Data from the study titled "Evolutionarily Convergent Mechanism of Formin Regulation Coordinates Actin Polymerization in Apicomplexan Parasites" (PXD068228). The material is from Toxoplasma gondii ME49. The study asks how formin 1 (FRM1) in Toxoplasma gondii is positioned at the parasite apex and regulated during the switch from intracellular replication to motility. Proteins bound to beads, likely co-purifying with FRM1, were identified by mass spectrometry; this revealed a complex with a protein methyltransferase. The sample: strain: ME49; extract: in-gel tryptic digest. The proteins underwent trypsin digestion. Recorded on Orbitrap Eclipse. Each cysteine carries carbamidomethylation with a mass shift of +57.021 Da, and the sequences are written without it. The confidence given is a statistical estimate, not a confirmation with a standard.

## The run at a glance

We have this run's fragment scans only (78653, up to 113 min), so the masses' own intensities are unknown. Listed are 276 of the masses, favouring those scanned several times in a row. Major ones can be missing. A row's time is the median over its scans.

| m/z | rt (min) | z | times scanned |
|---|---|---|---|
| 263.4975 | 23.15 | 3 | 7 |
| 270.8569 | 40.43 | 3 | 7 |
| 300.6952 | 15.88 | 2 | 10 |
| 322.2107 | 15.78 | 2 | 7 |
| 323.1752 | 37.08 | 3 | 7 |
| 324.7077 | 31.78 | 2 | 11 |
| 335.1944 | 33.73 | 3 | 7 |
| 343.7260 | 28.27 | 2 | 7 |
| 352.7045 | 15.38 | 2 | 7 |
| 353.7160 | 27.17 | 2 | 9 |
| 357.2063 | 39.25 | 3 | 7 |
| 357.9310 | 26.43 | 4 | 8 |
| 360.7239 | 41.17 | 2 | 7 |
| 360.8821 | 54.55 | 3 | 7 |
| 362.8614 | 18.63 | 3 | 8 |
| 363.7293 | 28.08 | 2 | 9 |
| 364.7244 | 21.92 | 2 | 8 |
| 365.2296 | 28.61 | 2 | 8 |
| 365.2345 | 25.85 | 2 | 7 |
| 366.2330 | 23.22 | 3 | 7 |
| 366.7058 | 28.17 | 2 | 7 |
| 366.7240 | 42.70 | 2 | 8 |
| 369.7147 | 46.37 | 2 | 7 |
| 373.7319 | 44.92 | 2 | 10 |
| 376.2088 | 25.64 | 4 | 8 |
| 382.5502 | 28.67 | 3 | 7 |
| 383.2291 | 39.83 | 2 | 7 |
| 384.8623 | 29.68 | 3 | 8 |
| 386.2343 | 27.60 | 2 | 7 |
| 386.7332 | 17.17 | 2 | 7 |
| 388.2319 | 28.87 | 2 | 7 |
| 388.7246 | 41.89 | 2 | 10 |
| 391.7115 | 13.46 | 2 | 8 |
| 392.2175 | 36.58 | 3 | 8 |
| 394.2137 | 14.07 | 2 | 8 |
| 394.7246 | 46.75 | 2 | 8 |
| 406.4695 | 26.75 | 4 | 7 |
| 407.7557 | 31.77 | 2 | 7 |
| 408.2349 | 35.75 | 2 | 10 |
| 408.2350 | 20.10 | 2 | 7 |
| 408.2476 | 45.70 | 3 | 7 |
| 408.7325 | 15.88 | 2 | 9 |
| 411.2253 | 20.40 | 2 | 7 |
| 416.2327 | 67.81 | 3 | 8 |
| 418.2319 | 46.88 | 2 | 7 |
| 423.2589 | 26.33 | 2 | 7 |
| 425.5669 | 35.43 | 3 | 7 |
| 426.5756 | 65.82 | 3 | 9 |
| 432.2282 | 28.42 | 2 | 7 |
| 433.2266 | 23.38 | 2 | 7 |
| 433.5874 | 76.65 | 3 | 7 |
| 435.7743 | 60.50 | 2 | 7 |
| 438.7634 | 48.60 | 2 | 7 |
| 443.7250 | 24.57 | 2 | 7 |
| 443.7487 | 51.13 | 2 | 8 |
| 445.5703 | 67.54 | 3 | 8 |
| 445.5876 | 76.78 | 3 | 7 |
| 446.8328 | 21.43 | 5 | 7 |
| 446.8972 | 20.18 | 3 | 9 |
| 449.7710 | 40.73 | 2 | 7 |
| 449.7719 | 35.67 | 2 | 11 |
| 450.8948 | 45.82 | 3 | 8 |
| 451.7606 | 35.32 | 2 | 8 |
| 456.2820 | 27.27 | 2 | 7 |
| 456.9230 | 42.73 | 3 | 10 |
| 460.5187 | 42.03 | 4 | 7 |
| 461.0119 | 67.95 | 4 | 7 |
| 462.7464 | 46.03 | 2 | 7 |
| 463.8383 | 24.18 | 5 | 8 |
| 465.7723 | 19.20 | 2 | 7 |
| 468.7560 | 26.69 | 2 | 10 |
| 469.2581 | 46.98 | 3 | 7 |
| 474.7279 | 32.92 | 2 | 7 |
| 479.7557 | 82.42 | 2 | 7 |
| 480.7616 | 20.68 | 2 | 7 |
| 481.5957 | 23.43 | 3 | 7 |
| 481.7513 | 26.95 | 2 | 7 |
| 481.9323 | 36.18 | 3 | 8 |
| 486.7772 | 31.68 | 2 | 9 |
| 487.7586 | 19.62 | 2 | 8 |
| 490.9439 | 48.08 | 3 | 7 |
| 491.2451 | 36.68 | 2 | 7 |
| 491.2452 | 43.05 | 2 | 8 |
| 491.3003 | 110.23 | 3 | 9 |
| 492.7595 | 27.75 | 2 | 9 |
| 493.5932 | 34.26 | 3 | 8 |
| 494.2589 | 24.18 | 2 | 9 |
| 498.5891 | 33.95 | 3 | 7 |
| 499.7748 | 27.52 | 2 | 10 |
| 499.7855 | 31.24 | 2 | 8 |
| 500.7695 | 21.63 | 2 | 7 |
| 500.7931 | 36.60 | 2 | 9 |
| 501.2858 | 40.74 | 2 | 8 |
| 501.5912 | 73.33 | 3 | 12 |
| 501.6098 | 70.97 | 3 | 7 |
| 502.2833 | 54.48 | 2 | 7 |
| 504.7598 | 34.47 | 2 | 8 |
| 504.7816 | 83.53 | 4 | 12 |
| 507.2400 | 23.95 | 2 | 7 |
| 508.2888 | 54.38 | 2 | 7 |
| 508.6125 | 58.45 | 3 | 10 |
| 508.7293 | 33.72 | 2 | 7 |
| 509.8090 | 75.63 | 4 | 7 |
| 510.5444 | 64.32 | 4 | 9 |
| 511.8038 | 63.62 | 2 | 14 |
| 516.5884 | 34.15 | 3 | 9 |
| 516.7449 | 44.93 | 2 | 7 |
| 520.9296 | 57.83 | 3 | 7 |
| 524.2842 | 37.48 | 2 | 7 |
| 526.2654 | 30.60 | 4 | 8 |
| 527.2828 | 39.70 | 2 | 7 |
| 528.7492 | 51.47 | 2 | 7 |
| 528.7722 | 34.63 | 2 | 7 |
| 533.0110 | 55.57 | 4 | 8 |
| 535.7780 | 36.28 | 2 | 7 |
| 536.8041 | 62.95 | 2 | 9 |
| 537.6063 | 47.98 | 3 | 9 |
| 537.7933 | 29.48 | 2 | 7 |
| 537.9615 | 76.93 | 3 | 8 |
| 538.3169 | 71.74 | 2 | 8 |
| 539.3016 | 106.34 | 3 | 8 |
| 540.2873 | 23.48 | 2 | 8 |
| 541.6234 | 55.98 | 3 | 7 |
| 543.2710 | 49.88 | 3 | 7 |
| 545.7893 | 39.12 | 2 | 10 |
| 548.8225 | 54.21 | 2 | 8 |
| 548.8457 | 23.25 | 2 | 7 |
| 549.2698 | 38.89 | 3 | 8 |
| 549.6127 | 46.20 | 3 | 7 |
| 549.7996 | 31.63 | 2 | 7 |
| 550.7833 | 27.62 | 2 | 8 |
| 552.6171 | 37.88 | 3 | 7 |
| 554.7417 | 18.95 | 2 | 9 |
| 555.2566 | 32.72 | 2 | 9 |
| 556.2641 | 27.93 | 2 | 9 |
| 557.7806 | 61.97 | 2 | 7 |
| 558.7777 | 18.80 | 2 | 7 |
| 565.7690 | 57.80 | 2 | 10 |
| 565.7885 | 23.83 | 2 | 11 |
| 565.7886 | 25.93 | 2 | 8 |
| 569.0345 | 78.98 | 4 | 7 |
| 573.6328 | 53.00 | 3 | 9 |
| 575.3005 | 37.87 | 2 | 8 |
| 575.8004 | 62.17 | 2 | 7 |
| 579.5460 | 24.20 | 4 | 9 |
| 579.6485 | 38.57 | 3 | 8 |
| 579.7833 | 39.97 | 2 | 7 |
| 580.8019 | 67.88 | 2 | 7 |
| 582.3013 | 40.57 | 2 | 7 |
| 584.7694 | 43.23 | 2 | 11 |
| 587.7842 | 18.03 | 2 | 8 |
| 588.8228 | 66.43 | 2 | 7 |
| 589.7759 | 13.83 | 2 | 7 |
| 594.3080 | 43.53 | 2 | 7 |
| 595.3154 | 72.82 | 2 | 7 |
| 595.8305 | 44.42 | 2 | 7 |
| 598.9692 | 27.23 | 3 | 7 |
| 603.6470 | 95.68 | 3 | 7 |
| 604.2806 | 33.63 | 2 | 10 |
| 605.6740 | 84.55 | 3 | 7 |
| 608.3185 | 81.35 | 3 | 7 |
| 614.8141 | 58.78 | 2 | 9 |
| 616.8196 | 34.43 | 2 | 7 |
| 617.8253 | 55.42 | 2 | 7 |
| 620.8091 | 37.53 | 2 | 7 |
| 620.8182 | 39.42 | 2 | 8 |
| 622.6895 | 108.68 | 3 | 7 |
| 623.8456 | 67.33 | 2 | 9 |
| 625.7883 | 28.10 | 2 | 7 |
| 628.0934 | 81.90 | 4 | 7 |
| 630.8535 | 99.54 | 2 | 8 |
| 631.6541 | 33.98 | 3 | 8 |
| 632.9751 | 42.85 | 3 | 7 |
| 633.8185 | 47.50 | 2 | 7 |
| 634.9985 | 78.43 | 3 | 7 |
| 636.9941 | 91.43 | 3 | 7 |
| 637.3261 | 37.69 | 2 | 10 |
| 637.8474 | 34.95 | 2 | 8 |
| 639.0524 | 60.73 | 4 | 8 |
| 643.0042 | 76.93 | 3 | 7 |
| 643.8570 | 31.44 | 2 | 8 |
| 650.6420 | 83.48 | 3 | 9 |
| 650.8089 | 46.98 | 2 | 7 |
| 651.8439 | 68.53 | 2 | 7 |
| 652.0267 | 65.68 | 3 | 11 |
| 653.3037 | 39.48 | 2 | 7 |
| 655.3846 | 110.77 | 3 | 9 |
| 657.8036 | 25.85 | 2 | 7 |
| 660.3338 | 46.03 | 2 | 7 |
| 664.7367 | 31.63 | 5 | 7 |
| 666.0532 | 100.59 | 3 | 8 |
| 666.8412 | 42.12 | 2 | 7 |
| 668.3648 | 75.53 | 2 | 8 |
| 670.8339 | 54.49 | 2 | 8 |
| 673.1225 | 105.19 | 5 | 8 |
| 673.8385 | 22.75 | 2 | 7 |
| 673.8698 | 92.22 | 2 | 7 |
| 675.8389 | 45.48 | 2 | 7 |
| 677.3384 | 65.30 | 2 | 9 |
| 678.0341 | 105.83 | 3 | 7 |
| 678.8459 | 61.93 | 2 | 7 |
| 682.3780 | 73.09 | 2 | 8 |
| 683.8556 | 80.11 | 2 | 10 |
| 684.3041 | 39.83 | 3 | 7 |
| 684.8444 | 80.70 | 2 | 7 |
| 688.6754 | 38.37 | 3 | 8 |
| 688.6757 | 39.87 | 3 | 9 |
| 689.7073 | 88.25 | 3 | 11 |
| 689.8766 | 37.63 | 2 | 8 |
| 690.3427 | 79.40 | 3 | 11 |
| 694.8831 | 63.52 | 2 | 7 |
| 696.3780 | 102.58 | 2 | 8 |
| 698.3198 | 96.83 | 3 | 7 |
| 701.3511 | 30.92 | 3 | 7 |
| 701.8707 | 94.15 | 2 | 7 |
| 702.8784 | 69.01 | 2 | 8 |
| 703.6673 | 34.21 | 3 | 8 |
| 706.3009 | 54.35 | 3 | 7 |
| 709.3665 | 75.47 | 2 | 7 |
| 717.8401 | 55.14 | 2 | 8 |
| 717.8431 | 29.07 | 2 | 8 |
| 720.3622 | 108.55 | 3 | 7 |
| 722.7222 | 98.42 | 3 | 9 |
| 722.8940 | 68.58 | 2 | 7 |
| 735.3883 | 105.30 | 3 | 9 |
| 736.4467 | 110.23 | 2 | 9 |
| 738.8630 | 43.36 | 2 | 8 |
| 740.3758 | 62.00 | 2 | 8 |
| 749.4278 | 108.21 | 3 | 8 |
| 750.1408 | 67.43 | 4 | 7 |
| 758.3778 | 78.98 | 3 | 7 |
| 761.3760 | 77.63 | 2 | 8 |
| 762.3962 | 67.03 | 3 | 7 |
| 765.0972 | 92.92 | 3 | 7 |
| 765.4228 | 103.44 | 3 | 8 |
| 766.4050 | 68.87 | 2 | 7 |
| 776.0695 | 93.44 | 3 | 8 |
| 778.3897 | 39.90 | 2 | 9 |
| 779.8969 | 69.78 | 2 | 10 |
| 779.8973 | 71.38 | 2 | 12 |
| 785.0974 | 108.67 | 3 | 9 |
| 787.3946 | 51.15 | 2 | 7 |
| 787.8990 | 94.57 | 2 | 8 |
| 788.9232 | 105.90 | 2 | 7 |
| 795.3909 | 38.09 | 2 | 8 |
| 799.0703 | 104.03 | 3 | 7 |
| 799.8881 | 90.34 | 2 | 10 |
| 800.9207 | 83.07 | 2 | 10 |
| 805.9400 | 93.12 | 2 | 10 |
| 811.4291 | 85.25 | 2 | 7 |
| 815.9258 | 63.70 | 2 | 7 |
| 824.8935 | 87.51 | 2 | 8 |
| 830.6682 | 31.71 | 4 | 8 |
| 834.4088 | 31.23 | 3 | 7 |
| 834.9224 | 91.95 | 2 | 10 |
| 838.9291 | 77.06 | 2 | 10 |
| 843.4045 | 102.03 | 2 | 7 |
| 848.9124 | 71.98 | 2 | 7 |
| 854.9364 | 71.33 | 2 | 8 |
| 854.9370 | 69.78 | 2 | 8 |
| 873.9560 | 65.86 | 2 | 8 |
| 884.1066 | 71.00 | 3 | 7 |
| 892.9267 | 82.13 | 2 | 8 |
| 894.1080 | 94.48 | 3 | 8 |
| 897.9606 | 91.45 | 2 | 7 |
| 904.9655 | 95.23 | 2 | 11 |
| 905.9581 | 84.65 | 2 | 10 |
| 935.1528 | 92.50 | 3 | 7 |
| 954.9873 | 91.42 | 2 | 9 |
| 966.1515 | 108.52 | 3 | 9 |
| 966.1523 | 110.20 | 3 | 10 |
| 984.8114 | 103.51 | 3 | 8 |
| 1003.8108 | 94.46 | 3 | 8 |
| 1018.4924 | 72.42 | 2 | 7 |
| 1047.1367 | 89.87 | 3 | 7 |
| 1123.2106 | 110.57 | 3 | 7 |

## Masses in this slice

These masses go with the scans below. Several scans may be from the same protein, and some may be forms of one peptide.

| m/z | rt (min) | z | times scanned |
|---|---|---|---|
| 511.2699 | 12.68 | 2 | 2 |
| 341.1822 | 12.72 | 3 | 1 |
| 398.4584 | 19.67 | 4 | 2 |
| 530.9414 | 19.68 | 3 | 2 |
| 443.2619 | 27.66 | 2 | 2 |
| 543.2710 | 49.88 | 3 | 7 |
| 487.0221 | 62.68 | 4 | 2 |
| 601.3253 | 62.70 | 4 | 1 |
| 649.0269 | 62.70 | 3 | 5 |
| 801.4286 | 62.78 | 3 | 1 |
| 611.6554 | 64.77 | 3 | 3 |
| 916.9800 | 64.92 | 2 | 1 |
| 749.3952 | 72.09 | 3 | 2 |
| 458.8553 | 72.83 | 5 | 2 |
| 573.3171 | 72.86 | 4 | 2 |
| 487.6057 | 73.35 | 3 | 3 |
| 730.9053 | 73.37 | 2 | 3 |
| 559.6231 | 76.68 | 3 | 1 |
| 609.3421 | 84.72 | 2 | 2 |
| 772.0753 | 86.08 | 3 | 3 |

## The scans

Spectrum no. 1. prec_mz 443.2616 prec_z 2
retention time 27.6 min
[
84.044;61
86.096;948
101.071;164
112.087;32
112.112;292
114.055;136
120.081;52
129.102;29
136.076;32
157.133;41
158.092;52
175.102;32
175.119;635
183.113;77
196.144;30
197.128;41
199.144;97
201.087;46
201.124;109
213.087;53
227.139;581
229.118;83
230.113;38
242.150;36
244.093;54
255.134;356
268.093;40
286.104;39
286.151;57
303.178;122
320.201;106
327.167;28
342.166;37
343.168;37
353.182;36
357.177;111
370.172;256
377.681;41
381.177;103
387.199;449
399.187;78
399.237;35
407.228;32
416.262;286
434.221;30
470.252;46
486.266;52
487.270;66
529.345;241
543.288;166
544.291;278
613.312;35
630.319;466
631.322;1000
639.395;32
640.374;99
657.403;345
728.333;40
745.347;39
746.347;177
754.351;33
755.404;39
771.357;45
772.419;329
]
Possible sequences: {"DAVALLQR": "55%"}
Fragment annotation: 175.12 y(1) | 303.18 y(2) | 416.26 y(3) | 529.35 y(4) | 357.18 b(4) | 158.09 y(1)-NH3 | 286.15 y(2)-NH3 | 399.24 y(3)-NH3 | 242.15 AVA internal | 84.04 Q-NH3 immonium | 86.10 L/I immonium | 101.07 Q immonium | 112.09 R-NH3 immonium

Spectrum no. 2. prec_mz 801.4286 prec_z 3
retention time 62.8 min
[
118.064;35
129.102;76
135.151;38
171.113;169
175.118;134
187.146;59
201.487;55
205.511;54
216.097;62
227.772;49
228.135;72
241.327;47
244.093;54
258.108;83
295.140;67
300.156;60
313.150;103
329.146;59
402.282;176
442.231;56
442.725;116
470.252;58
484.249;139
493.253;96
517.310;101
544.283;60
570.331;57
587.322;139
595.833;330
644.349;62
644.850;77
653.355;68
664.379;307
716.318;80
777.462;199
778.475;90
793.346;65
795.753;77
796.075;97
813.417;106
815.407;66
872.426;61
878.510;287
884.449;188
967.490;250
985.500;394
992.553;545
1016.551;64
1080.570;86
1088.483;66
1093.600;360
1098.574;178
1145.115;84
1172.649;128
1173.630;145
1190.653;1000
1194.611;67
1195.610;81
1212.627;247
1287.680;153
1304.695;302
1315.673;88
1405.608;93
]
Possible sequences: {"IGEAAKNEATINPTNTLFDVKR": "99%"}
From: Chaperonin protein BiP (TGME49_311720, A0A125YJG5)
Fragment annotation: 175.12 y(1) | 402.28 y(3) | 517.31 y(4) | 664.38 y(5) | 777.46 y(6) | 878.51 y(7) | 992.55 y(8) | 1093.60 y(9) | 1190.65 y(10) | 595.83 y(10)^2 | 1304.70 y(11) | 1016.55 y(18)^2 | 171.11 b(2) | 300.16 b(3) | 442.23 b(5) | 570.33 b(6) | 813.42 b(8) | 884.45 b(9) | 442.73 b(9)^2 | 985.50 b(10) | 493.25 b(10)^2 | 1098.57 b(11) | 1212.63 b(12) | 1172.65 y(10)-H2O | 1173.63 y(10)-NH3 | 587.32 y(10)-NH3^2 | 1287.68 y(11)-NH3 | 967.49 b(10)-H2O | 484.25 b(10)-H2O^2 | 1080.57 b(11)-H2O | 1194.61 b(12)-H2O | 1195.61 b(12)-NH3 | 795.75 parent-NH3^3 | 216.10 TN internal | 228.14 IN internal | 244.09 NE internal | 258.11 GEA internal | 295.14 NPT-H2O internal | 313.15 NPT internal | 329.15 GEAA internal

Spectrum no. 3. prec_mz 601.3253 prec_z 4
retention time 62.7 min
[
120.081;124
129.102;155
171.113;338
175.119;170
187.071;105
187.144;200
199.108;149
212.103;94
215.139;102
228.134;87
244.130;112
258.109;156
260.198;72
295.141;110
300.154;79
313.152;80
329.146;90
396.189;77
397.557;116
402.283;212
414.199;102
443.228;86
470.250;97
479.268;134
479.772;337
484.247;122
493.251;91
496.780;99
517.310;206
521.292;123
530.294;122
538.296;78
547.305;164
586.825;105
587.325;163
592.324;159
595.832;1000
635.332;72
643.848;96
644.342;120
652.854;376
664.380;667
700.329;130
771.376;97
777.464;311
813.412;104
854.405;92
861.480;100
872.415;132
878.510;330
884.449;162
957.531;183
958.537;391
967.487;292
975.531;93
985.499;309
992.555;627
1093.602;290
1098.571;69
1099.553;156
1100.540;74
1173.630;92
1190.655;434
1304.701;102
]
Same neutral mass as scan 2, in a different charge state and at about the same time. The peaks in common include scan 2's y(5), y(6), y(7), y(8), y(9), y(10), y(10)^2 and y(11).
Possible sequences: {"IGEAAKNEATINPTNTLFDVKR": "99%"}
From: Chaperonin protein BiP (TGME49_311720, A0A125YJG5)
Fragment annotation: 175.12 y(1) | 402.28 y(3) | 517.31 y(4) | 664.38 y(5) | 777.46 y(6) | 878.51 y(7) | 992.56 y(8) | 496.78 y(8)^2 | 1093.60 y(9) | 547.31 y(9)^2 | 1190.66 y(10) | 595.83 y(10)^2 | 397.56 y(10)^3 | 1304.70 y(11) | 652.85 y(11)^2 | 171.11 b(2) | 300.15 b(3) | 813.41 b(8) | 884.45 b(9) | 985.50 b(10) | 493.25 b(10)^2 | 1098.57 b(11) | 861.48 y(7)-NH3 | 975.53 y(8)-NH3 | 538.30 y(9)-H2O^2 | 1173.63 y(10)-NH3 | 586.83 y(10)-H2O^2 | 643.85 y(11)-H2O^2 | 644.34 y(11)-NH3^2 | 967.49 b(10)-H2O | 484.25 b(10)-H2O^2 | 187.07 GE internal | 187.14 TI-CO internal | 199.11 PT internal | 212.10 NP internal | 215.14 TI internal | 228.13 IN internal | 258.11 GEA internal | 295.14 NPT-H2O internal | 313.15 NPT internal | 329.15 GEAA internal | 414.20 PTNT internal | 443.23 AKNE internal | 120.08 F immonium

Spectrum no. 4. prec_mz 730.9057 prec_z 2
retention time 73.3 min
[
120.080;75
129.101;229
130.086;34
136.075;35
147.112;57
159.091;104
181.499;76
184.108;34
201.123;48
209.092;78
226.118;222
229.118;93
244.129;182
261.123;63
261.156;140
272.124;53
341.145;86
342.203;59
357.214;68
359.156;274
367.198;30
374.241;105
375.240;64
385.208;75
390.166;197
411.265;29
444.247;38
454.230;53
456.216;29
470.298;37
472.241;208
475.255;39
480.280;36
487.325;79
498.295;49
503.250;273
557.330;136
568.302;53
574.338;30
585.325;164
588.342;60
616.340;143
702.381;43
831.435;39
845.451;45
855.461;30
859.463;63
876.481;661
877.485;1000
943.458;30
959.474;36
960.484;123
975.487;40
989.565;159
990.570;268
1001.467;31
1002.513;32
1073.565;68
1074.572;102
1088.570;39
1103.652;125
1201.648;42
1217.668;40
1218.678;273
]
Possible sequences: {"DKDLLPYEIINK": "99%"}
From: Chaperonin protein BiP (TGME49_311720, A0A125YJG5)
Fragment annotation: 147.11 y(1) | 261.16 y(2) | 374.24 y(3) | 487.33 y(4) | 876.48 y(7) | 989.57 y(8) | 1217.67 y(10) | 244.13 b(2) | 359.16 b(3) | 472.24 b(4) | 585.33 b(5) | 129.10 y(1)-H2O | 130.09 y(1)-NH3 | 357.21 y(3)-NH3 | 470.30 y(4)-NH3 | 859.46 y(7)-NH3 | 226.12 b(2)-H2O | 341.15 b(3)-H2O | 454.23 b(4)-H2O | 568.30 b(5)-NH3 | 444.25 a(4) | 557.33 a(5) | 342.20 DLL internal | 390.17 PYE internal | 503.25 LPYE internal | 136.08 Y immonium

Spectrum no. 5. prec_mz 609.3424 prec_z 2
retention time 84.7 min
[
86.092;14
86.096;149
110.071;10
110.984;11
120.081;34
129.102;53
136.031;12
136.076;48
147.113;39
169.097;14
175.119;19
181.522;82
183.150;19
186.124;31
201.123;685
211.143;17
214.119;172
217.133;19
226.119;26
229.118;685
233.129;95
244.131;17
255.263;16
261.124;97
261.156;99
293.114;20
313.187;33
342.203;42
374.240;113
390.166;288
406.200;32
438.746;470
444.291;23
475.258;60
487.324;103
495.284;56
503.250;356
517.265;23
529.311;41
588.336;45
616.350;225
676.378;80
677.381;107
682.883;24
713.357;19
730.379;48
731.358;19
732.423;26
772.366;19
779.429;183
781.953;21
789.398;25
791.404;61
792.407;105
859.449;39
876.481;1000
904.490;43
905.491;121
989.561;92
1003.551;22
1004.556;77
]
Relative to scan 4, this peptide measures about 243.13 Da lighter. The peaks in common include scan 4's y(1), y(2), y(3), y(4), y(7) and y(8). Shifted by that mass: that scan's b(4) to 229.12 (b(2) here), b(5) to 342.20 (b(3) here).
Possible sequences: {"DLLPYEIINK": "99%"}
From: Chaperonin protein BiP (TGME49_311720, A0A125YJG5)
Fragment annotation: 147.11 y(1) | 261.16 y(2) | 374.24 y(3) | 487.32 y(4) | 779.43 y(6) | 876.48 y(7) | 438.75 y(7)^2 | 989.56 y(8) | 495.28 y(8)^2 | 229.12 b(2) | 342.20 b(3) | 731.36 b(6) | 129.10 y(1)-H2O | 244.13 y(2)-NH3 | 859.45 y(7)-NH3 | 713.36 b(6)-H2O | 201.12 a(2) | 183.15 LP-CO internal | 211.14 LP internal | 233.13 PY-CO internal | 261.12 PY internal | 293.11 YE internal | 390.17 PYE internal | 406.20 YEI internal | 503.25 LPYE internal | 730.38 PYEIIN internal | 86.10 L/I immonium | 136.08 Y immonium
Another precursor seems to contribute: VNVLDFPGLSR (2+), giving 175.12 y(1) | 214.12 b(2) | 313.19 b(3) | 529.31 y(5) | 676.38 y(6) | 791.40 y(7) | 904.49 y(8) | 1003.55 y(9)

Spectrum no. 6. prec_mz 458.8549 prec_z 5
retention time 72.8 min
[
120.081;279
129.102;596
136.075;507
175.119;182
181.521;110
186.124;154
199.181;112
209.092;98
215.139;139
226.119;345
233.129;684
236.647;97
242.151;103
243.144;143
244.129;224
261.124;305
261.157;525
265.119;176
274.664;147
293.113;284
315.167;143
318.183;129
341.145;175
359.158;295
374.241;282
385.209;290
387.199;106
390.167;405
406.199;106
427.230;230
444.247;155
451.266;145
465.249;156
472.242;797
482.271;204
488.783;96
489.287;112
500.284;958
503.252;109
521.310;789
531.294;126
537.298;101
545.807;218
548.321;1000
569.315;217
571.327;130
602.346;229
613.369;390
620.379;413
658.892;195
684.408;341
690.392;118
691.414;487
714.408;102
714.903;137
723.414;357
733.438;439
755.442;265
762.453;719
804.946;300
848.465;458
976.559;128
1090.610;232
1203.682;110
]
Against scan 4, this peptide measures about 829.44 Da heavier. The peaks in common include that scan's b(2), b(3) and b(4). Shifted by that mass: scan 4's y(1) to 976.56 (y(8) here), y(2) to 1090.61 (y(9) here), y(3) to 1203.68 (y(10) here).
Possible sequences: {"DKDLLPYEIINKDGKPYIR": "99%"}
From: Chaperonin protein BiP (TGME49_311720, A0A125YJG5)
Fragment annotation: 175.12 y(1) | 451.27 y(3) | 548.32 y(4) | 274.66 y(4)^2 | 733.44 y(6) | 848.47 y(7) | 976.56 y(8) | 488.78 y(8)^2 | 1090.61 y(9) | 545.81 y(9)^2 | 1203.68 y(10) | 602.35 y(10)^2 | 658.89 y(11)^2 | 723.41 y(12)^2 | 804.95 y(13)^2 | 569.32 y(14)^3 | 244.13 b(2) | 359.16 b(3) | 472.24 b(4) | 531.29 y(4)-NH3 | 537.30 y(9)-NH3^2 | 714.41 y(12)-H2O^2 | 714.90 y(12)-NH3^2 | 226.12 b(2)-H2O | 341.15 b(3)-H2O | 444.25 a(4) | 233.13 PY-CO internal | 261.12 PY internal | 265.12 YE-CO internal | 293.11 YE internal | 390.17 PYE internal | 406.20 YEI internal | 503.25 LPYE internal | 136.08 Y immonium | 489.29 y(8)^2 13C
Another precursor seems to contribute: GKGGSIIAAVFLNK (3+), giving 186.12 b(2) | 243.14 b(3) | 261.16 y(2) | 374.24 y(3) | 387.20 b(5) | 500.28 b(6) | 521.31 y(4) | 613.37 b(7) | 620.38 y(5) | 684.41 b(8) | 691.41 y(6) | 755.44 b(9) | 762.45 y(7)

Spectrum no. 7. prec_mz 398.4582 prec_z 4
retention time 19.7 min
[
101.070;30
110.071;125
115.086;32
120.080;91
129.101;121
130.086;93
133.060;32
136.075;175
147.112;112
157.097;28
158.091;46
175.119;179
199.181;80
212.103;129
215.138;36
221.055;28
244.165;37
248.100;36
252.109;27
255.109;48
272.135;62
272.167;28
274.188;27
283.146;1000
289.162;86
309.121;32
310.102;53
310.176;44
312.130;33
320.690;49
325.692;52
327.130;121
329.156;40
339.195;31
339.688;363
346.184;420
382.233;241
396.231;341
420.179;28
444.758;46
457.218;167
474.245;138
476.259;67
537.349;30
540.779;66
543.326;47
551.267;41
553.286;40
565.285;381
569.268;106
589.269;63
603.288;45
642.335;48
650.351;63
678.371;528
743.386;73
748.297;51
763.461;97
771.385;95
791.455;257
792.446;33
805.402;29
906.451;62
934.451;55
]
Possible sequences: {"HGRVDIIPNDQGNR": "99%"}
From: Chaperonin protein BiP (TGME49_311720, A0A125YJG5)
Fragment annotation: 175.12 y(1) | 289.16 y(2) | 346.18 y(3) | 474.25 y(4) | 589.27 y(5) | 565.29 b(5) | 283.15 b(5)^2 | 678.37 b(6) | 339.69 b(6)^2 | 791.46 b(7) | 396.23 b(7)^2 | 444.76 b(8)^2 | 158.09 y(1)-NH3 | 272.14 y(2)-NH3 | 329.16 y(3)-NH3 | 457.22 y(4)-NH3 | 763.46 a(7) | 212.10 PN internal | 327.13 PND internal | 101.07 Q immonium | 110.07 H immonium

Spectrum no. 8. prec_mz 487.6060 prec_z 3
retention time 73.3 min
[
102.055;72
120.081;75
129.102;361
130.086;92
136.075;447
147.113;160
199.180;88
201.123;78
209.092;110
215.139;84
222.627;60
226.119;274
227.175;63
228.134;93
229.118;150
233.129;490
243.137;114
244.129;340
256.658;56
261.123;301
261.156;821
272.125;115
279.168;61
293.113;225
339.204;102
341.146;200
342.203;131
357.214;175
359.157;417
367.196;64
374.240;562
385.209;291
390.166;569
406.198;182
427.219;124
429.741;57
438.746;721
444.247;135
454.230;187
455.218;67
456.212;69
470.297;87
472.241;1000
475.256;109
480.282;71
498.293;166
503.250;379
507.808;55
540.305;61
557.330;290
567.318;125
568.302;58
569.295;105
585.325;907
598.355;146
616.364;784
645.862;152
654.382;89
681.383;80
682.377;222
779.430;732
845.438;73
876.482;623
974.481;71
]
Same neutral mass as scan 4, at another charge and at about the same time. Shared peaks include that scan's b(2), b(3), b(4), b(5), y(1), y(2), y(3) and y(7).
Possible sequences: {"DKDLLPYEIINK": "99%"}
From: Chaperonin protein BiP (TGME49_311720, A0A125YJG5)
Fragment annotation: 147.11 y(1) | 261.16 y(2) | 374.24 y(3) | 616.36 y(5) | 779.43 y(6) | 876.48 y(7) | 438.75 y(7)^2 | 244.13 b(2) | 359.16 b(3) | 472.24 b(4) | 585.33 b(5) | 682.38 b(6) | 845.44 b(7) | 974.48 b(8) | 129.10 y(1)-H2O | 130.09 y(1)-NH3 | 357.21 y(3)-NH3 | 470.30 y(4)-NH3 | 598.36 y(5)-H2O | 429.74 y(7)-H2O^2 | 226.12 b(2)-H2O | 341.15 b(3)-H2O | 454.23 b(4)-H2O | 455.22 b(4)-NH3 | 567.32 b(5)-H2O | 568.30 b(5)-NH3 | 444.25 a(4) | 557.33 a(5) | 654.38 a(6) | 199.18 LL-CO internal | 201.12 DL-CO internal | 227.18 LL internal | 228.13 IN internal | 229.12 DL internal | 233.13 PY-CO internal | 261.12 PY internal | 293.11 YE internal | 342.20 DLL internal | 390.17 PYE internal | 406.20 YEI internal | 503.25 LPYE internal | 102.06 E immonium | 136.08 Y immonium

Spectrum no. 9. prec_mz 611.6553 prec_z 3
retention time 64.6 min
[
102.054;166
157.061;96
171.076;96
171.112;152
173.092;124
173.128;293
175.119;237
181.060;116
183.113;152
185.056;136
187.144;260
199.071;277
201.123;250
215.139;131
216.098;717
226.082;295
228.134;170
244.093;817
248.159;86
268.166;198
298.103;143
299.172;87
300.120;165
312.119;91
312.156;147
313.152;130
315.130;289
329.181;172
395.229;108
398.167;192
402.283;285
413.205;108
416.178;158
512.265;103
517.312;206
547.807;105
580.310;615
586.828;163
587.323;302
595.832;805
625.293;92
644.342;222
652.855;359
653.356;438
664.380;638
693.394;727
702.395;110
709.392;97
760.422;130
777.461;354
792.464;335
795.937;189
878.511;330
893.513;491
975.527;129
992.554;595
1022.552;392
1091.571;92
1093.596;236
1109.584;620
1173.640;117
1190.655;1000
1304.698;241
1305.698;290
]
Relative to scan 2, the neutral mass is about 569.32 Da lighter. Shared peaks include that scan's y(5), y(6), y(7), y(8), y(9), y(10), y(10)^2 and y(11). Moved by the same mass: scan 2's b(8) to 244.09 (b(2) here), b(9) to 315.13 (b(3) here), b(10) to 416.18 (b(4) here).
Possible sequences: {"NEATINPTNTLFDVKR": "99%"}
From: Chaperonin protein BiP (TGME49_311720, A0A125YJG5)
Fragment annotation: 175.12 y(1) | 402.28 y(3) | 517.31 y(4) | 664.38 y(5) | 777.46 y(6) | 878.51 y(7) | 992.55 y(8) | 1093.60 y(9) | 1190.66 y(10) | 595.83 y(10)^2 | 1304.70 y(11) | 652.86 y(11)^2 | 709.39 y(12)^2 | 244.09 b(2) | 315.13 b(3) | 416.18 b(4) | 975.53 y(8)-NH3 | 586.83 y(10)-H2O^2 | 587.32 y(10)-NH3^2 | 644.34 y(11)-NH3^2 | 226.08 b(2)-H2O | 298.10 b(3)-NH3 | 398.17 b(4)-H2O | 625.29 b(6)-H2O | 216.10 a(2) | 173.09 AT internal | 187.14 TI-CO internal | 215.14 TI internal | 228.13 IN internal | 313.15 NPT internal | 329.18 TIN internal | 102.05 E immonium | 653.36 y(11)^2 13C | 1305.70 y(11) 13C
Another precursor seems to contribute: ISETVLGQFTK (2+), giving 201.12 b(2) | 248.16 y(2) | 395.23 y(3) | 580.31 y(5) | 693.39 y(6) | 792.46 y(7) | 893.51 y(8) | 1022.55 y(9) | 1109.58 y(10)

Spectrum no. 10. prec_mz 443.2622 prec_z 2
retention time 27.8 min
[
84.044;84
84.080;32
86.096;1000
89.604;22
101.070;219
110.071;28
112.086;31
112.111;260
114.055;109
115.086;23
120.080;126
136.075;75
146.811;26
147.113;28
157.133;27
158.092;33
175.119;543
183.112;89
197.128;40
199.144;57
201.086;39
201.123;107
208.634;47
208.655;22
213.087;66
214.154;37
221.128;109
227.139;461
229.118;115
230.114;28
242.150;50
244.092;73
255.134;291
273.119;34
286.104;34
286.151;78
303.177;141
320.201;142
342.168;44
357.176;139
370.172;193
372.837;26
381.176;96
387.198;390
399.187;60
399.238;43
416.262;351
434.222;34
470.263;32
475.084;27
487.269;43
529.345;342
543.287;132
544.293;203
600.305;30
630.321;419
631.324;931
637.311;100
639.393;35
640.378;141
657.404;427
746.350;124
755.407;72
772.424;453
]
Possible sequences: {"DAVALLQR": "55%", "ENLLLQR": "5%"}
Different peptides fit this precursor.
Fragment annotation for the leading candidate: 175.12 y(1) | 303.18 y(2) | 416.26 y(3) | 529.35 y(4) | 357.18 b(4) | 470.26 b(5) | 158.09 y(1)-NH3 | 286.15 y(2)-NH3 | 399.24 y(3)-NH3 | 242.15 AVA internal | 84.04 Q-NH3 immonium | 86.10 L/I immonium | 101.07 Q immonium | 112.09 R-NH3 immonium

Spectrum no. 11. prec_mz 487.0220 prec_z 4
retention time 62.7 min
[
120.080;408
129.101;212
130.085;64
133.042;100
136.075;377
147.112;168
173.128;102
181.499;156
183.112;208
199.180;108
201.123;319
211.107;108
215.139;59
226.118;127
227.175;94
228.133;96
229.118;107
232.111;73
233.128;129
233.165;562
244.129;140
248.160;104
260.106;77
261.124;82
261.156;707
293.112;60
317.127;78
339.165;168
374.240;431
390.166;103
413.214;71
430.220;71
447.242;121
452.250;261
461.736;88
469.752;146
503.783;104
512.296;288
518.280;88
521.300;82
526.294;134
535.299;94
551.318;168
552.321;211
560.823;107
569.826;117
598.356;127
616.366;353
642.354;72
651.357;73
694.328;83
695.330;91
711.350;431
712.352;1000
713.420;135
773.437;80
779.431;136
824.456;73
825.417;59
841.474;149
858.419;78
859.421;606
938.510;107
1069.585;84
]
Against scan 4, this peptide measures about 484.26 Da heavier. Recurring here: scan 4's y(1), y(2) and y(3). Shifted by that mass: that scan's b(5) to 1069.59 (b(9) here).
Possible sequences: {"EVQKDKDLLPYEIINK": "90%"}
From: Chaperonin protein BiP (TGME49_311720, A0A125YJG5)
Fragment annotation: 147.11 y(1) | 261.16 y(2) | 374.24 y(3) | 616.37 y(5) | 779.43 y(6) | 229.12 b(2) | 1069.59 b(9) | 535.30 b(9)^2 | 129.10 y(1)-H2O | 130.09 y(1)-NH3 | 244.13 y(2)-NH3 | 598.36 y(5)-H2O | 211.11 b(2)-H2O | 339.17 b(3)-H2O | 825.42 b(7)-H2O | 413.21 b(7)-H2O^2 | 469.75 b(8)-H2O^2 | 526.29 b(9)-H2O^2 | 201.12 a(2) | 390.17 PYE internal | 136.08 Y immonium

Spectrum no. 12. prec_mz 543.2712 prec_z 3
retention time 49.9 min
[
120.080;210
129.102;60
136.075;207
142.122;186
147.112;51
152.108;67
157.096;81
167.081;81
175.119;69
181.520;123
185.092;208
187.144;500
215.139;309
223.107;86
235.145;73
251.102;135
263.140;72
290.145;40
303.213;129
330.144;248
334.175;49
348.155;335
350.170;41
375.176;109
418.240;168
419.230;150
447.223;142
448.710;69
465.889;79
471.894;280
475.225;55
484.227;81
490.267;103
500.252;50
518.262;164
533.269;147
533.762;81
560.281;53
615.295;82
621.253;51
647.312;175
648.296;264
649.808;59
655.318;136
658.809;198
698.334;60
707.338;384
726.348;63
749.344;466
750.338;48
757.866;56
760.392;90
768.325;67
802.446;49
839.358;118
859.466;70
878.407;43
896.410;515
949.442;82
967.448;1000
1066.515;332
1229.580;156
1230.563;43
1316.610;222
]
Possible sequences: {"ITPSYVAFTDDDRK": "99%"}
From: Chaperonin protein BiP (TGME49_311720, A0A125YJG5)
Fragment annotation: 147.11 y(1) | 303.21 y(2) | 152.11 y(2)^2 | 418.24 y(3) | 533.27 y(4) | 648.30 y(5) | 749.34 y(6) | 375.18 y(6)^2 | 896.41 y(7) | 448.71 y(7)^2 | 967.45 y(8) | 484.23 y(8)^2 | 1066.52 y(9) | 533.76 y(9)^2 | 1229.58 y(10) | 615.30 y(10)^2 | 1316.61 y(11) | 658.81 y(11)^2 | 707.34 y(12)^2 | 471.89 y(12)^3 | 757.87 y(13)^2 | 215.14 b(2) | 129.10 y(1)-H2O | 878.41 y(7)-H2O | 949.44 y(8)-H2O | 475.23 y(8)-H2O^2 | 649.81 y(11)-H2O^2 | 698.33 y(12)-H2O^2 | 187.14 a(2) | 157.10 PS-CO internal | 167.08 PS-H2O internal | 185.09 PS internal | 223.11 SY-CO internal | 235.15 YV-CO internal | 251.10 SY internal | 263.14 YV internal | 330.14 PSY-H2O internal | 334.18 YVA internal | 348.16 PSY internal | 350.17 SYV internal | 419.23 VAFT internal | 447.22 PSYV internal | 518.26 PSYVA internal | 120.08 F immonium | 136.08 Y immonium

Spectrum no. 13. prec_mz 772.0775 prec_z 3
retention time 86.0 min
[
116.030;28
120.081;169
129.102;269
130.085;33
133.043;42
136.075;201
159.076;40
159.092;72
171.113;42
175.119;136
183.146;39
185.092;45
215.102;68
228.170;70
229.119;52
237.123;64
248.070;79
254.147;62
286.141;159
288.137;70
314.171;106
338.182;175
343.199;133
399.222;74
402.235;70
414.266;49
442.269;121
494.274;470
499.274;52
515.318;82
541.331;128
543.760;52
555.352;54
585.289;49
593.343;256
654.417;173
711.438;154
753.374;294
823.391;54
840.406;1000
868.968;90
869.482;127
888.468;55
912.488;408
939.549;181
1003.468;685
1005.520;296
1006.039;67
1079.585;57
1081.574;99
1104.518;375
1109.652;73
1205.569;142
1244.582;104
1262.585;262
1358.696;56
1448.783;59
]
Possible sequences: {"VKDVVIGIDLGTTYSCVGVYR": "99%"}
From: Chaperonin protein BiP (TGME49_311720, A0A125YJG5)
Fragment annotation: 175.12 y(1) | 338.18 y(2) | 494.27 y(4) | 593.34 y(5) | 753.37 y(6) | 840.41 y(7) | 1003.47 y(8) | 1104.52 y(9) | 1205.57 y(10) | 1262.59 y(11) | 228.17 b(2) | 343.20 b(3) | 442.27 b(4) | 541.33 b(5) | 654.42 b(6) | 711.44 b(7) | 939.55 b(9) | 1109.65 b(11) | 823.39 y(7)-NH3 | 543.76 y(9)-H2O^2 | 1244.58 y(11)-H2O | 159.08 GT internal | 171.11 IG internal | 215.10 DV internal | 229.12 ID internal | 248.07 SC internal | 286.14 GID internal | 314.17 DVV internal | 399.22 IGID internal | 133.04 C(cam) immonium | 136.08 Y immonium

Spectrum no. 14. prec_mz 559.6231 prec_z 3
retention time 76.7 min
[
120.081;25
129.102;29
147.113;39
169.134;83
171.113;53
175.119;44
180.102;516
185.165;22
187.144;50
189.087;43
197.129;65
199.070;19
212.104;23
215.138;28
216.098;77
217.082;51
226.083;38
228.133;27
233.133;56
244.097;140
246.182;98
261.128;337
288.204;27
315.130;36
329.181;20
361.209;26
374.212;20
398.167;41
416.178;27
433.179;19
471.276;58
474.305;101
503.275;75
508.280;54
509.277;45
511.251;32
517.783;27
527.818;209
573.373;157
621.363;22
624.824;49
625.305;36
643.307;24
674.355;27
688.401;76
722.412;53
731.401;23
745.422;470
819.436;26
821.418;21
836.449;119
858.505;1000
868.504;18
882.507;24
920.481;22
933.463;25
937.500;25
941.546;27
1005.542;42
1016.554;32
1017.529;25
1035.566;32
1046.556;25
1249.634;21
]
Relative to scan 9, this peptide measures about 156.10 Da lighter. Shared peaks include scan 9's b(2), b(3) and b(4). Shifted by that mass: that scan's y(3) to 246.18 (y(2) here), y(4) to 361.21 (y(3) here), y(5) to 508.28 (y(4) here), y(6) to 621.36 (y(5) here), y(7) to 722.41 (y(6) here).
Possible sequences: {"NEATINPTNTLFDVK": "99%"}
From: Chaperonin protein BiP (TGME49_311720, A0A125YJG5)
Fragment annotation: 147.11 y(1) | 246.18 y(2) | 361.21 y(3) | 508.28 y(4) | 621.36 y(5) | 722.41 y(6) | 836.45 y(7) | 937.50 y(8) | 517.78 y(9)^2 | 244.10 b(2) | 315.13 b(3) | 416.18 b(4) | 643.31 b(6) | 129.10 y(1)-H2O | 819.44 y(7)-NH3 | 920.48 y(8)-NH3 | 1016.55 y(9)-H2O | 1017.53 y(9)-NH3 | 226.08 b(2)-H2O | 398.17 b(4)-H2O | 511.25 b(5)-H2O | 625.31 b(6)-H2O | 216.10 a(2) | 329.18 TIN internal | 674.36 PTNTLF internal | 120.08 F immonium

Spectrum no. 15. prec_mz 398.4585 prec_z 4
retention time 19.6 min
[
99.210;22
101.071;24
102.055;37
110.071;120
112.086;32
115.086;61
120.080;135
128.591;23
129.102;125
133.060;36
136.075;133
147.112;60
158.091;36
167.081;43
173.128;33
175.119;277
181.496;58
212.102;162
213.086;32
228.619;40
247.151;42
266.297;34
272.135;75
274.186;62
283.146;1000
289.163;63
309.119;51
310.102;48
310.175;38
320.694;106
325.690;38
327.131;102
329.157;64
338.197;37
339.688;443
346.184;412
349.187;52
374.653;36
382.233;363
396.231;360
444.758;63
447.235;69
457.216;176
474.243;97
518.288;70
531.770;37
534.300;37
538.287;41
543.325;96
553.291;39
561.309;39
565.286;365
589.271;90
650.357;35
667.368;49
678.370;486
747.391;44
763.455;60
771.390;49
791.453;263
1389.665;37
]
Same precursor as scan 7 and at about the same time. Recurring here: scan 7's b(7), b(7)^2, b(8)^2, y(1), y(2), y(3), y(4) and y(5).
Possible sequences: {"HGRVDIIPNDQGNR": "99%"}
From: Chaperonin protein BiP (TGME49_311720, A0A125YJG5)
Fragment annotation: 175.12 y(1) | 289.16 y(2) | 346.18 y(3) | 474.24 y(4) | 589.27 y(5) | 565.29 b(5) | 283.15 b(5)^2 | 678.37 b(6) | 339.69 b(6)^2 | 791.45 b(7) | 396.23 b(7)^2 | 444.76 b(8)^2 | 158.09 y(1)-NH3 | 272.14 y(2)-NH3 | 329.16 y(3)-NH3 | 457.22 y(4)-NH3 | 763.46 a(7) | 212.10 PN internal | 327.13 PND internal | 101.07 Q immonium | 110.07 H immonium | 112.09 R-NH3 immonium

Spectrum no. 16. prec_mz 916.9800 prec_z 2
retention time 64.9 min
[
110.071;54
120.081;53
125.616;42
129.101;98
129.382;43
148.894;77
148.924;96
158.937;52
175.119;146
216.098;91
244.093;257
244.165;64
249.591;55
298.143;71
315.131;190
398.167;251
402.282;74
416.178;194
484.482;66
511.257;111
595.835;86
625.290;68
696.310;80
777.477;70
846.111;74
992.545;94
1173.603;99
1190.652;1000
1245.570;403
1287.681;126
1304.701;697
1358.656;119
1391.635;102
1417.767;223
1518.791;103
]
The same neutral mass as scan 9, at another charge and at about the same time. Shared peaks include scan 9's b(3), b(4), y(1), y(3), y(8), y(10), y(10)^2 and y(11).
Possible sequences: {"NEATINPTNTLFDVKR": "99%"}
From: Chaperonin protein BiP (TGME49_311720, A0A125YJG5)
Fragment annotation: 175.12 y(1) | 402.28 y(3) | 992.55 y(8) | 1190.65 y(10) | 595.84 y(10)^2 | 1304.70 y(11) | 1417.77 y(12) | 244.09 b(2) | 315.13 b(3) | 416.18 b(4) | 1287.68 y(11)-NH3 | 398.17 b(4)-H2O | 511.26 b(5)-H2O | 625.29 b(6)-H2O | 216.10 a(2) | 120.08 F immonium

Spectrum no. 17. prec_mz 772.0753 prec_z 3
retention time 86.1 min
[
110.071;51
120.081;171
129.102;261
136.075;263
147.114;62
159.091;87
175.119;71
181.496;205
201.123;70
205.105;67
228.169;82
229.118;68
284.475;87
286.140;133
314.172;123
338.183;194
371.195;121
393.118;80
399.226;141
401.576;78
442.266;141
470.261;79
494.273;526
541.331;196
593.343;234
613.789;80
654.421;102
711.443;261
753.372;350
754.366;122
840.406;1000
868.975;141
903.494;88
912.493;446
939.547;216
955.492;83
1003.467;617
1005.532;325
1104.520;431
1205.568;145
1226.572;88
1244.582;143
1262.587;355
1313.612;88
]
The same precursor as scan 13 and at about the same time. The peaks in common include scan 13's y(4), y(5), y(6), y(7), y(8), y(9), y(10) and y(11).
Possible sequences: {"VKDVVIGIDLGTTYSCVGVYR": "99%"}
From: Chaperonin protein BiP (TGME49_311720, A0A125YJG5)
Fragment annotation: 175.12 y(1) | 338.18 y(2) | 494.27 y(4) | 593.34 y(5) | 753.37 y(6) | 840.41 y(7) | 1003.47 y(8) | 1104.52 y(9) | 1205.57 y(10) | 1262.59 y(11) | 228.17 b(2) | 442.27 b(4) | 541.33 b(5) | 654.42 b(6) | 711.44 b(7) | 939.55 b(9) | 1244.58 y(11)-H2O | 201.12 ID-CO internal | 229.12 ID internal | 286.14 GID internal | 314.17 DVV internal | 399.23 IGID internal | 136.08 Y immonium

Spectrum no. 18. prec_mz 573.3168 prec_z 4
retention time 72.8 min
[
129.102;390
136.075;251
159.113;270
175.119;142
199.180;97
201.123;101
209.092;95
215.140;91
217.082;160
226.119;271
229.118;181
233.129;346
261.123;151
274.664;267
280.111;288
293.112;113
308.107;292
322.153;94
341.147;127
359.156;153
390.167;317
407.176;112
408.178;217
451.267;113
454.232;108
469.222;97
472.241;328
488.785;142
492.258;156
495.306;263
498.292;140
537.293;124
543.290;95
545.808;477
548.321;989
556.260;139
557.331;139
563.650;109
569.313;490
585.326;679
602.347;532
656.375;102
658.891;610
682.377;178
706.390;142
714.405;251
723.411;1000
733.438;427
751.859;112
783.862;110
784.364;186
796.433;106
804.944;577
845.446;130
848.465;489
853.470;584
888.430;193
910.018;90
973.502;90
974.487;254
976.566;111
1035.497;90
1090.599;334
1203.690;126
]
The same neutral mass as scan 6, at another charge and at about the same time. Shared peaks include that scan's y(9), y(9)^2, y(10), y(10)^2, y(11)^2, y(12)^2, y(13)^2 and y(14)^3.
Possible sequences: {"DKDLLPYEIINKDGKPYIR": "99%"}
From: Chaperonin protein BiP (TGME49_311720, A0A125YJG5)
Fragment annotation: 175.12 y(1) | 451.27 y(3) | 548.32 y(4) | 274.66 y(4)^2 | 733.44 y(6) | 848.47 y(7) | 976.57 y(8) | 488.79 y(8)^2 | 1090.60 y(9) | 545.81 y(9)^2 | 1203.69 y(10) | 602.35 y(10)^2 | 658.89 y(11)^2 | 723.41 y(12)^2 | 804.94 y(13)^2 | 853.47 y(14)^2 | 569.31 y(14)^3 | 910.02 y(15)^2 | 359.16 b(3) | 472.24 b(4) | 585.33 b(5) | 682.38 b(6) | 845.45 b(7) | 974.49 b(8) | 537.29 y(9)-NH3^2 | 714.41 y(12)-H2O^2 | 796.43 y(13)-NH3^2 | 226.12 b(2)-H2O | 341.15 b(3)-H2O | 454.23 b(4)-H2O | 557.33 a(5) | 201.12 DL-CO internal | 229.12 DL internal | 233.13 PY-CO internal | 261.12 PY internal | 293.11 YE internal | 390.17 PYE internal | 136.08 Y immonium

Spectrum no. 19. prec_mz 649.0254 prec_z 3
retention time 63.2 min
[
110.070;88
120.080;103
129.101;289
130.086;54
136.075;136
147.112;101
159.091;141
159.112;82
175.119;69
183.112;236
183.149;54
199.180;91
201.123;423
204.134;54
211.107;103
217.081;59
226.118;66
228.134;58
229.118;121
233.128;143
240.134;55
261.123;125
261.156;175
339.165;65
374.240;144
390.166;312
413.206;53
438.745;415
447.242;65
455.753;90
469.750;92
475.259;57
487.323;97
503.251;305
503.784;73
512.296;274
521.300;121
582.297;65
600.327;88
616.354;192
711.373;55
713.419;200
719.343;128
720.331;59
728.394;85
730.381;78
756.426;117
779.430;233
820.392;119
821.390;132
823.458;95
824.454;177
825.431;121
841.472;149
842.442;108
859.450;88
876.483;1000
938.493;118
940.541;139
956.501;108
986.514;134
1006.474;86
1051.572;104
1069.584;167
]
The same neutral mass as scan 11, at another charge and at about the same time. The peaks in common include scan 11's b(2), b(9), y(1), y(2), y(3) and y(6).
Possible sequences: {"EVQKDKDLLPYEIINK": "99%"}
From: Chaperonin protein BiP (TGME49_311720, A0A125YJG5)
Fragment annotation: 147.11 y(1) | 261.16 y(2) | 374.24 y(3) | 487.32 y(4) | 779.43 y(6) | 876.48 y(7) | 438.75 y(7)^2 | 229.12 b(2) | 728.39 b(6) | 956.50 b(8) | 1069.58 b(9) | 129.10 y(1)-H2O | 130.09 y(1)-NH3 | 859.45 y(7)-NH3 | 211.11 b(2)-H2O | 339.17 b(3)-H2O | 711.37 b(6)-NH3 | 413.21 b(7)-H2O^2 | 938.49 b(8)-H2O | 469.75 b(8)-H2O^2 | 1051.57 b(9)-H2O | 201.12 a(2) | 228.13 VQ internal | 233.13 PY-CO internal | 261.12 PY internal | 390.17 PYE internal | 503.25 LPYE internal | 730.38 PYEIIN internal | 136.08 Y immonium

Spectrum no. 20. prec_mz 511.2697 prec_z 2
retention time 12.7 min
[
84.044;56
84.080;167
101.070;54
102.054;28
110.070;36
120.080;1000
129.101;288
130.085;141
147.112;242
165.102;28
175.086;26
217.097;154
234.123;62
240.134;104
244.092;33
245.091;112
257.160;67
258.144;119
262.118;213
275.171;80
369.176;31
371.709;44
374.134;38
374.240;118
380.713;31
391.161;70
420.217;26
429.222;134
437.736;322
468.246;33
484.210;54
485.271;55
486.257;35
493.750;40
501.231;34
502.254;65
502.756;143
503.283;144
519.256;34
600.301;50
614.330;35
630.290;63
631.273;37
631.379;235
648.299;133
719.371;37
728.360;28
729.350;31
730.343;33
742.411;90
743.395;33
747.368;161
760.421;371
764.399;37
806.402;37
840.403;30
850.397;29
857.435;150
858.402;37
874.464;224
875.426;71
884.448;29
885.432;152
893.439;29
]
Possible sequences: {"FNEKEVQK": "99%"}
From: Chaperonin protein BiP (TGME49_311720, A0A125YJG5)
Fragment annotation: 147.11 y(1) | 275.17 y(2) | 374.24 y(3) | 503.28 y(4) | 631.38 y(5) | 760.42 y(6) | 380.71 y(6)^2 | 874.46 y(7) | 437.74 y(7)^2 | 262.12 b(2) | 391.16 b(3) | 519.26 b(4) | 648.30 b(5) | 747.37 b(6) | 875.43 b(7) | 129.10 y(1)-H2O | 130.09 y(1)-NH3 | 257.16 y(2)-H2O | 258.14 y(2)-NH3 | 485.27 y(4)-H2O | 486.26 y(4)-NH3 | 742.41 y(6)-H2O | 743.40 y(6)-NH3 | 371.71 y(6)-H2O^2 | 857.44 y(7)-NH3 | 429.22 y(7)-NH3^2 | 245.09 b(2)-NH3 | 374.13 b(3)-NH3 | 630.29 b(5)-H2O | 631.27 b(5)-NH3 | 729.35 b(6)-H2O | 730.34 b(6)-NH3 | 858.40 b(7)-NH3 | 234.12 a(2) | 719.37 a(6) | 502.76 parent-NH3^2 | 244.09 NE internal | 501.23 NEKE internal | 84.04 E-H2O immonium | 84.08 K-NH3 immonium | 101.07 Q immonium | 102.05 E immonium | 120.08 F immonium

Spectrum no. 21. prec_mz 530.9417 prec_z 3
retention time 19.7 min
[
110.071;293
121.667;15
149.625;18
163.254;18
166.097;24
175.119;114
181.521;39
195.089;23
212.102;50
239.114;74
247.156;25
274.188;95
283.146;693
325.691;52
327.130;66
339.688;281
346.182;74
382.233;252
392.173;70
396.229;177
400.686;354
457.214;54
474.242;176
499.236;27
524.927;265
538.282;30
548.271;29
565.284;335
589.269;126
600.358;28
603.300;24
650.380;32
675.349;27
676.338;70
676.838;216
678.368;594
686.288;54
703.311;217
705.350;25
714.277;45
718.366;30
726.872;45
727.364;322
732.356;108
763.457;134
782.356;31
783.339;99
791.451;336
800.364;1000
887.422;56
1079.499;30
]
Same neutral mass as scan 7, in a different charge state and at about the same time. The peaks in common include that scan's b(6), b(6)^2, b(7), b(7)^2, y(1), y(3), y(4) and y(5).
Possible sequences: {"HGRVDIIPNDQGNR": "99%"}
From: Chaperonin protein BiP (TGME49_311720, A0A125YJG5)
Fragment annotation: 175.12 y(1) | 346.18 y(3) | 474.24 y(4) | 589.27 y(5) | 703.31 y(6) | 800.36 y(7) | 400.69 y(7)^2 | 195.09 b(2) | 565.28 b(5) | 283.15 b(5)^2 | 678.37 b(6) | 339.69 b(6)^2 | 791.45 b(7) | 396.23 b(7)^2 | 457.21 y(4)-NH3 | 686.29 y(6)-NH3 | 782.36 y(7)-H2O | 783.34 y(7)-NH3 | 392.17 y(7)-NH3^2 | 763.46 a(7) | 212.10 PN internal | 327.13 PND internal | 110.07 H immonium

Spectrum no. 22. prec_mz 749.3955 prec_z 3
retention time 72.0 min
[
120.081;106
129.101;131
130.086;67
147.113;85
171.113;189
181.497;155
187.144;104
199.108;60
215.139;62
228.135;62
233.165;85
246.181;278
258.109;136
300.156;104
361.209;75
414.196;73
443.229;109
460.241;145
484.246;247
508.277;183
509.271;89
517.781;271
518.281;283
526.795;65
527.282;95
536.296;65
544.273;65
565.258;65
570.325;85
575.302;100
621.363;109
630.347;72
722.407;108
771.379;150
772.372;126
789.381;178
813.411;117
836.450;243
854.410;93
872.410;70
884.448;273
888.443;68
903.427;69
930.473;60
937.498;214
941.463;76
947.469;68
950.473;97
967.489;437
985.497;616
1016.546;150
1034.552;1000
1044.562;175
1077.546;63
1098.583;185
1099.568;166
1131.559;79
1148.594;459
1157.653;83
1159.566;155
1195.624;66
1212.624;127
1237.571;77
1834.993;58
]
Relative to scan 2, the neutral mass is about 156.10 Da lighter. Recurring here: scan 2's b(2), b(3), b(6), b(8), b(9), b(10), b(11) and b(12). Moved by the same mass: scan 2's y(3) to 246.18 (y(2) here), y(4) to 361.21 (y(3) here), y(5) to 508.28 (y(4) here), y(6) to 621.36 (y(5) here), y(7) to 722.41 (y(6) here).
Possible sequences: {"IGEAAKNEATINPTNTLFDVK": "99%"}
From: Chaperonin protein BiP (TGME49_311720, A0A125YJG5)
Fragment annotation: 147.11 y(1) | 246.18 y(2) | 361.21 y(3) | 508.28 y(4) | 621.36 y(5) | 722.41 y(6) | 836.45 y(7) | 937.50 y(8) | 1034.55 y(9) | 517.78 y(9)^2 | 1148.59 y(10) | 171.11 b(2) | 300.16 b(3) | 570.33 b(6) | 813.41 b(8) | 884.45 b(9) | 985.50 b(10) | 1098.58 b(11) | 1212.62 b(12) | 129.10 y(1)-H2O | 130.09 y(1)-NH3 | 1016.55 y(9)-H2O | 509.27 y(9)-NH3^2 | 1131.56 y(10)-NH3 | 967.49 b(10)-H2O | 484.25 b(10)-H2O^2 | 187.14 TI-CO internal | 199.11 PT internal | 215.14 TI internal | 228.14 IN internal | 258.11 GEA internal | 414.20 PTNT internal | 443.23 AKNE internal | 527.28 PTNTL internal | 120.08 F immonium | 518.28 y(9)^2 13C

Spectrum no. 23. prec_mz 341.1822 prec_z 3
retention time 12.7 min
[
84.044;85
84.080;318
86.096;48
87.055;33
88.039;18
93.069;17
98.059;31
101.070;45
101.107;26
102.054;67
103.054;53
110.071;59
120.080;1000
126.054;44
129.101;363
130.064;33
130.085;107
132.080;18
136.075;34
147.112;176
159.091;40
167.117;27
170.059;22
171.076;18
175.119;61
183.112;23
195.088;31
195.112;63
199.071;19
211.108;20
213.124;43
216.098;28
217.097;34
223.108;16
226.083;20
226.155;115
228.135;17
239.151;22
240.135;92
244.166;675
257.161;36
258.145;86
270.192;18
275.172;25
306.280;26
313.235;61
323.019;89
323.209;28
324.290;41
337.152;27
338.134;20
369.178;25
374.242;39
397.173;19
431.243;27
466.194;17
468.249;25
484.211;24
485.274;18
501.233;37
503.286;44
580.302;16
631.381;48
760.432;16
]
Same neutral mass as scan 20, in a different charge state and at about the same time. The peaks in common include that scan's y(1), y(2), y(3), y(4), y(5) and y(6).
Possible sequences: {"FNEKEVQK": "99%"}
From: Chaperonin protein BiP (TGME49_311720, A0A125YJG5)
Fragment annotation: 147.11 y(1) | 275.17 y(2) | 374.24 y(3) | 503.29 y(4) | 631.38 y(5) | 760.43 y(6) | 129.10 y(1)-H2O | 130.09 y(1)-NH3 | 257.16 y(2)-H2O | 258.15 y(2)-NH3 | 485.27 y(4)-H2O | 501.23 NEKE internal | 84.04 E-H2O immonium | 84.08 K-NH3 immonium | 87.06 N immonium | 101.07 Q immonium | 101.11 K immonium | 102.05 E immonium | 120.08 F immonium

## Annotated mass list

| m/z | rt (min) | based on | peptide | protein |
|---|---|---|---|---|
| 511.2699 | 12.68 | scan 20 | FNEKEVQK | Chaperonin protein BiP (A0A125YJG5) |
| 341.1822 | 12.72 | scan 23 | FNEKEVQK | Chaperonin protein BiP (A0A125YJG5) |
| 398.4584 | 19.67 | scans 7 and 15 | HGRVDIIPNDQGNR | Chaperonin protein BiP (A0A125YJG5) |
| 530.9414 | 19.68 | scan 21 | HGRVDIIPNDQGNR | Chaperonin protein BiP (A0A125YJG5) |
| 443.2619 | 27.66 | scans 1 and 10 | DAVALLQR (uncertain) | - |
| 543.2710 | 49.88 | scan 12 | ITPSYVAFTDDDRK | Chaperonin protein BiP (A0A125YJG5) |
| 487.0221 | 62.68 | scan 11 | EVQKDKDLLPYEIINK | Chaperonin protein BiP (A0A125YJG5) |
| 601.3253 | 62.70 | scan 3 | IGEAAKNEATINPTNTLFDVKR | Chaperonin protein BiP (A0A125YJG5) |
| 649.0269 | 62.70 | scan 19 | EVQKDKDLLPYEIINK | Chaperonin protein BiP (A0A125YJG5) |
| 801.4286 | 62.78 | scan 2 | IGEAAKNEATINPTNTLFDVKR | Chaperonin protein BiP (A0A125YJG5) |
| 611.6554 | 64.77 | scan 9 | NEATINPTNTLFDVKR | Chaperonin protein BiP (A0A125YJG5) |
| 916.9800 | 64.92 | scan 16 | NEATINPTNTLFDVKR | Chaperonin protein BiP (A0A125YJG5) |
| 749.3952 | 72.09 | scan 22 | IGEAAKNEATINPTNTLFDVK | Chaperonin protein BiP (A0A125YJG5) |
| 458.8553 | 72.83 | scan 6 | DKDLLPYEIINKDGKPYIR | Chaperonin protein BiP (A0A125YJG5) |
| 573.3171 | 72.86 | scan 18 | DKDLLPYEIINKDGKPYIR | Chaperonin protein BiP (A0A125YJG5) |
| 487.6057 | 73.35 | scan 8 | DKDLLPYEIINK | Chaperonin protein BiP (A0A125YJG5) |
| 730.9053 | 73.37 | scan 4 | DKDLLPYEIINK | Chaperonin protein BiP (A0A125YJG5) |
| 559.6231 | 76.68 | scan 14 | NEATINPTNTLFDVK | Chaperonin protein BiP (A0A125YJG5) |
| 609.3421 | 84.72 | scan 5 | DLLPYEIINK | Chaperonin protein BiP (A0A125YJG5) |
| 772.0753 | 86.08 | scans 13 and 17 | VKDVVIGIDLGTTYSCVGVYR | Chaperonin protein BiP (A0A125YJG5) |

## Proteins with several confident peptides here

- Scans 2, 3, 4, 5, 6, 7, 8, 9, 11, 12, 13, 14, 15, 16, 17, 18, 19, 20, 21, 22 and 23: 12 peptides of Chaperonin protein BiP (TGME49_311720, A0A125YJG5). These scans cover residues 37-107 and 113-139 of its 668 residues.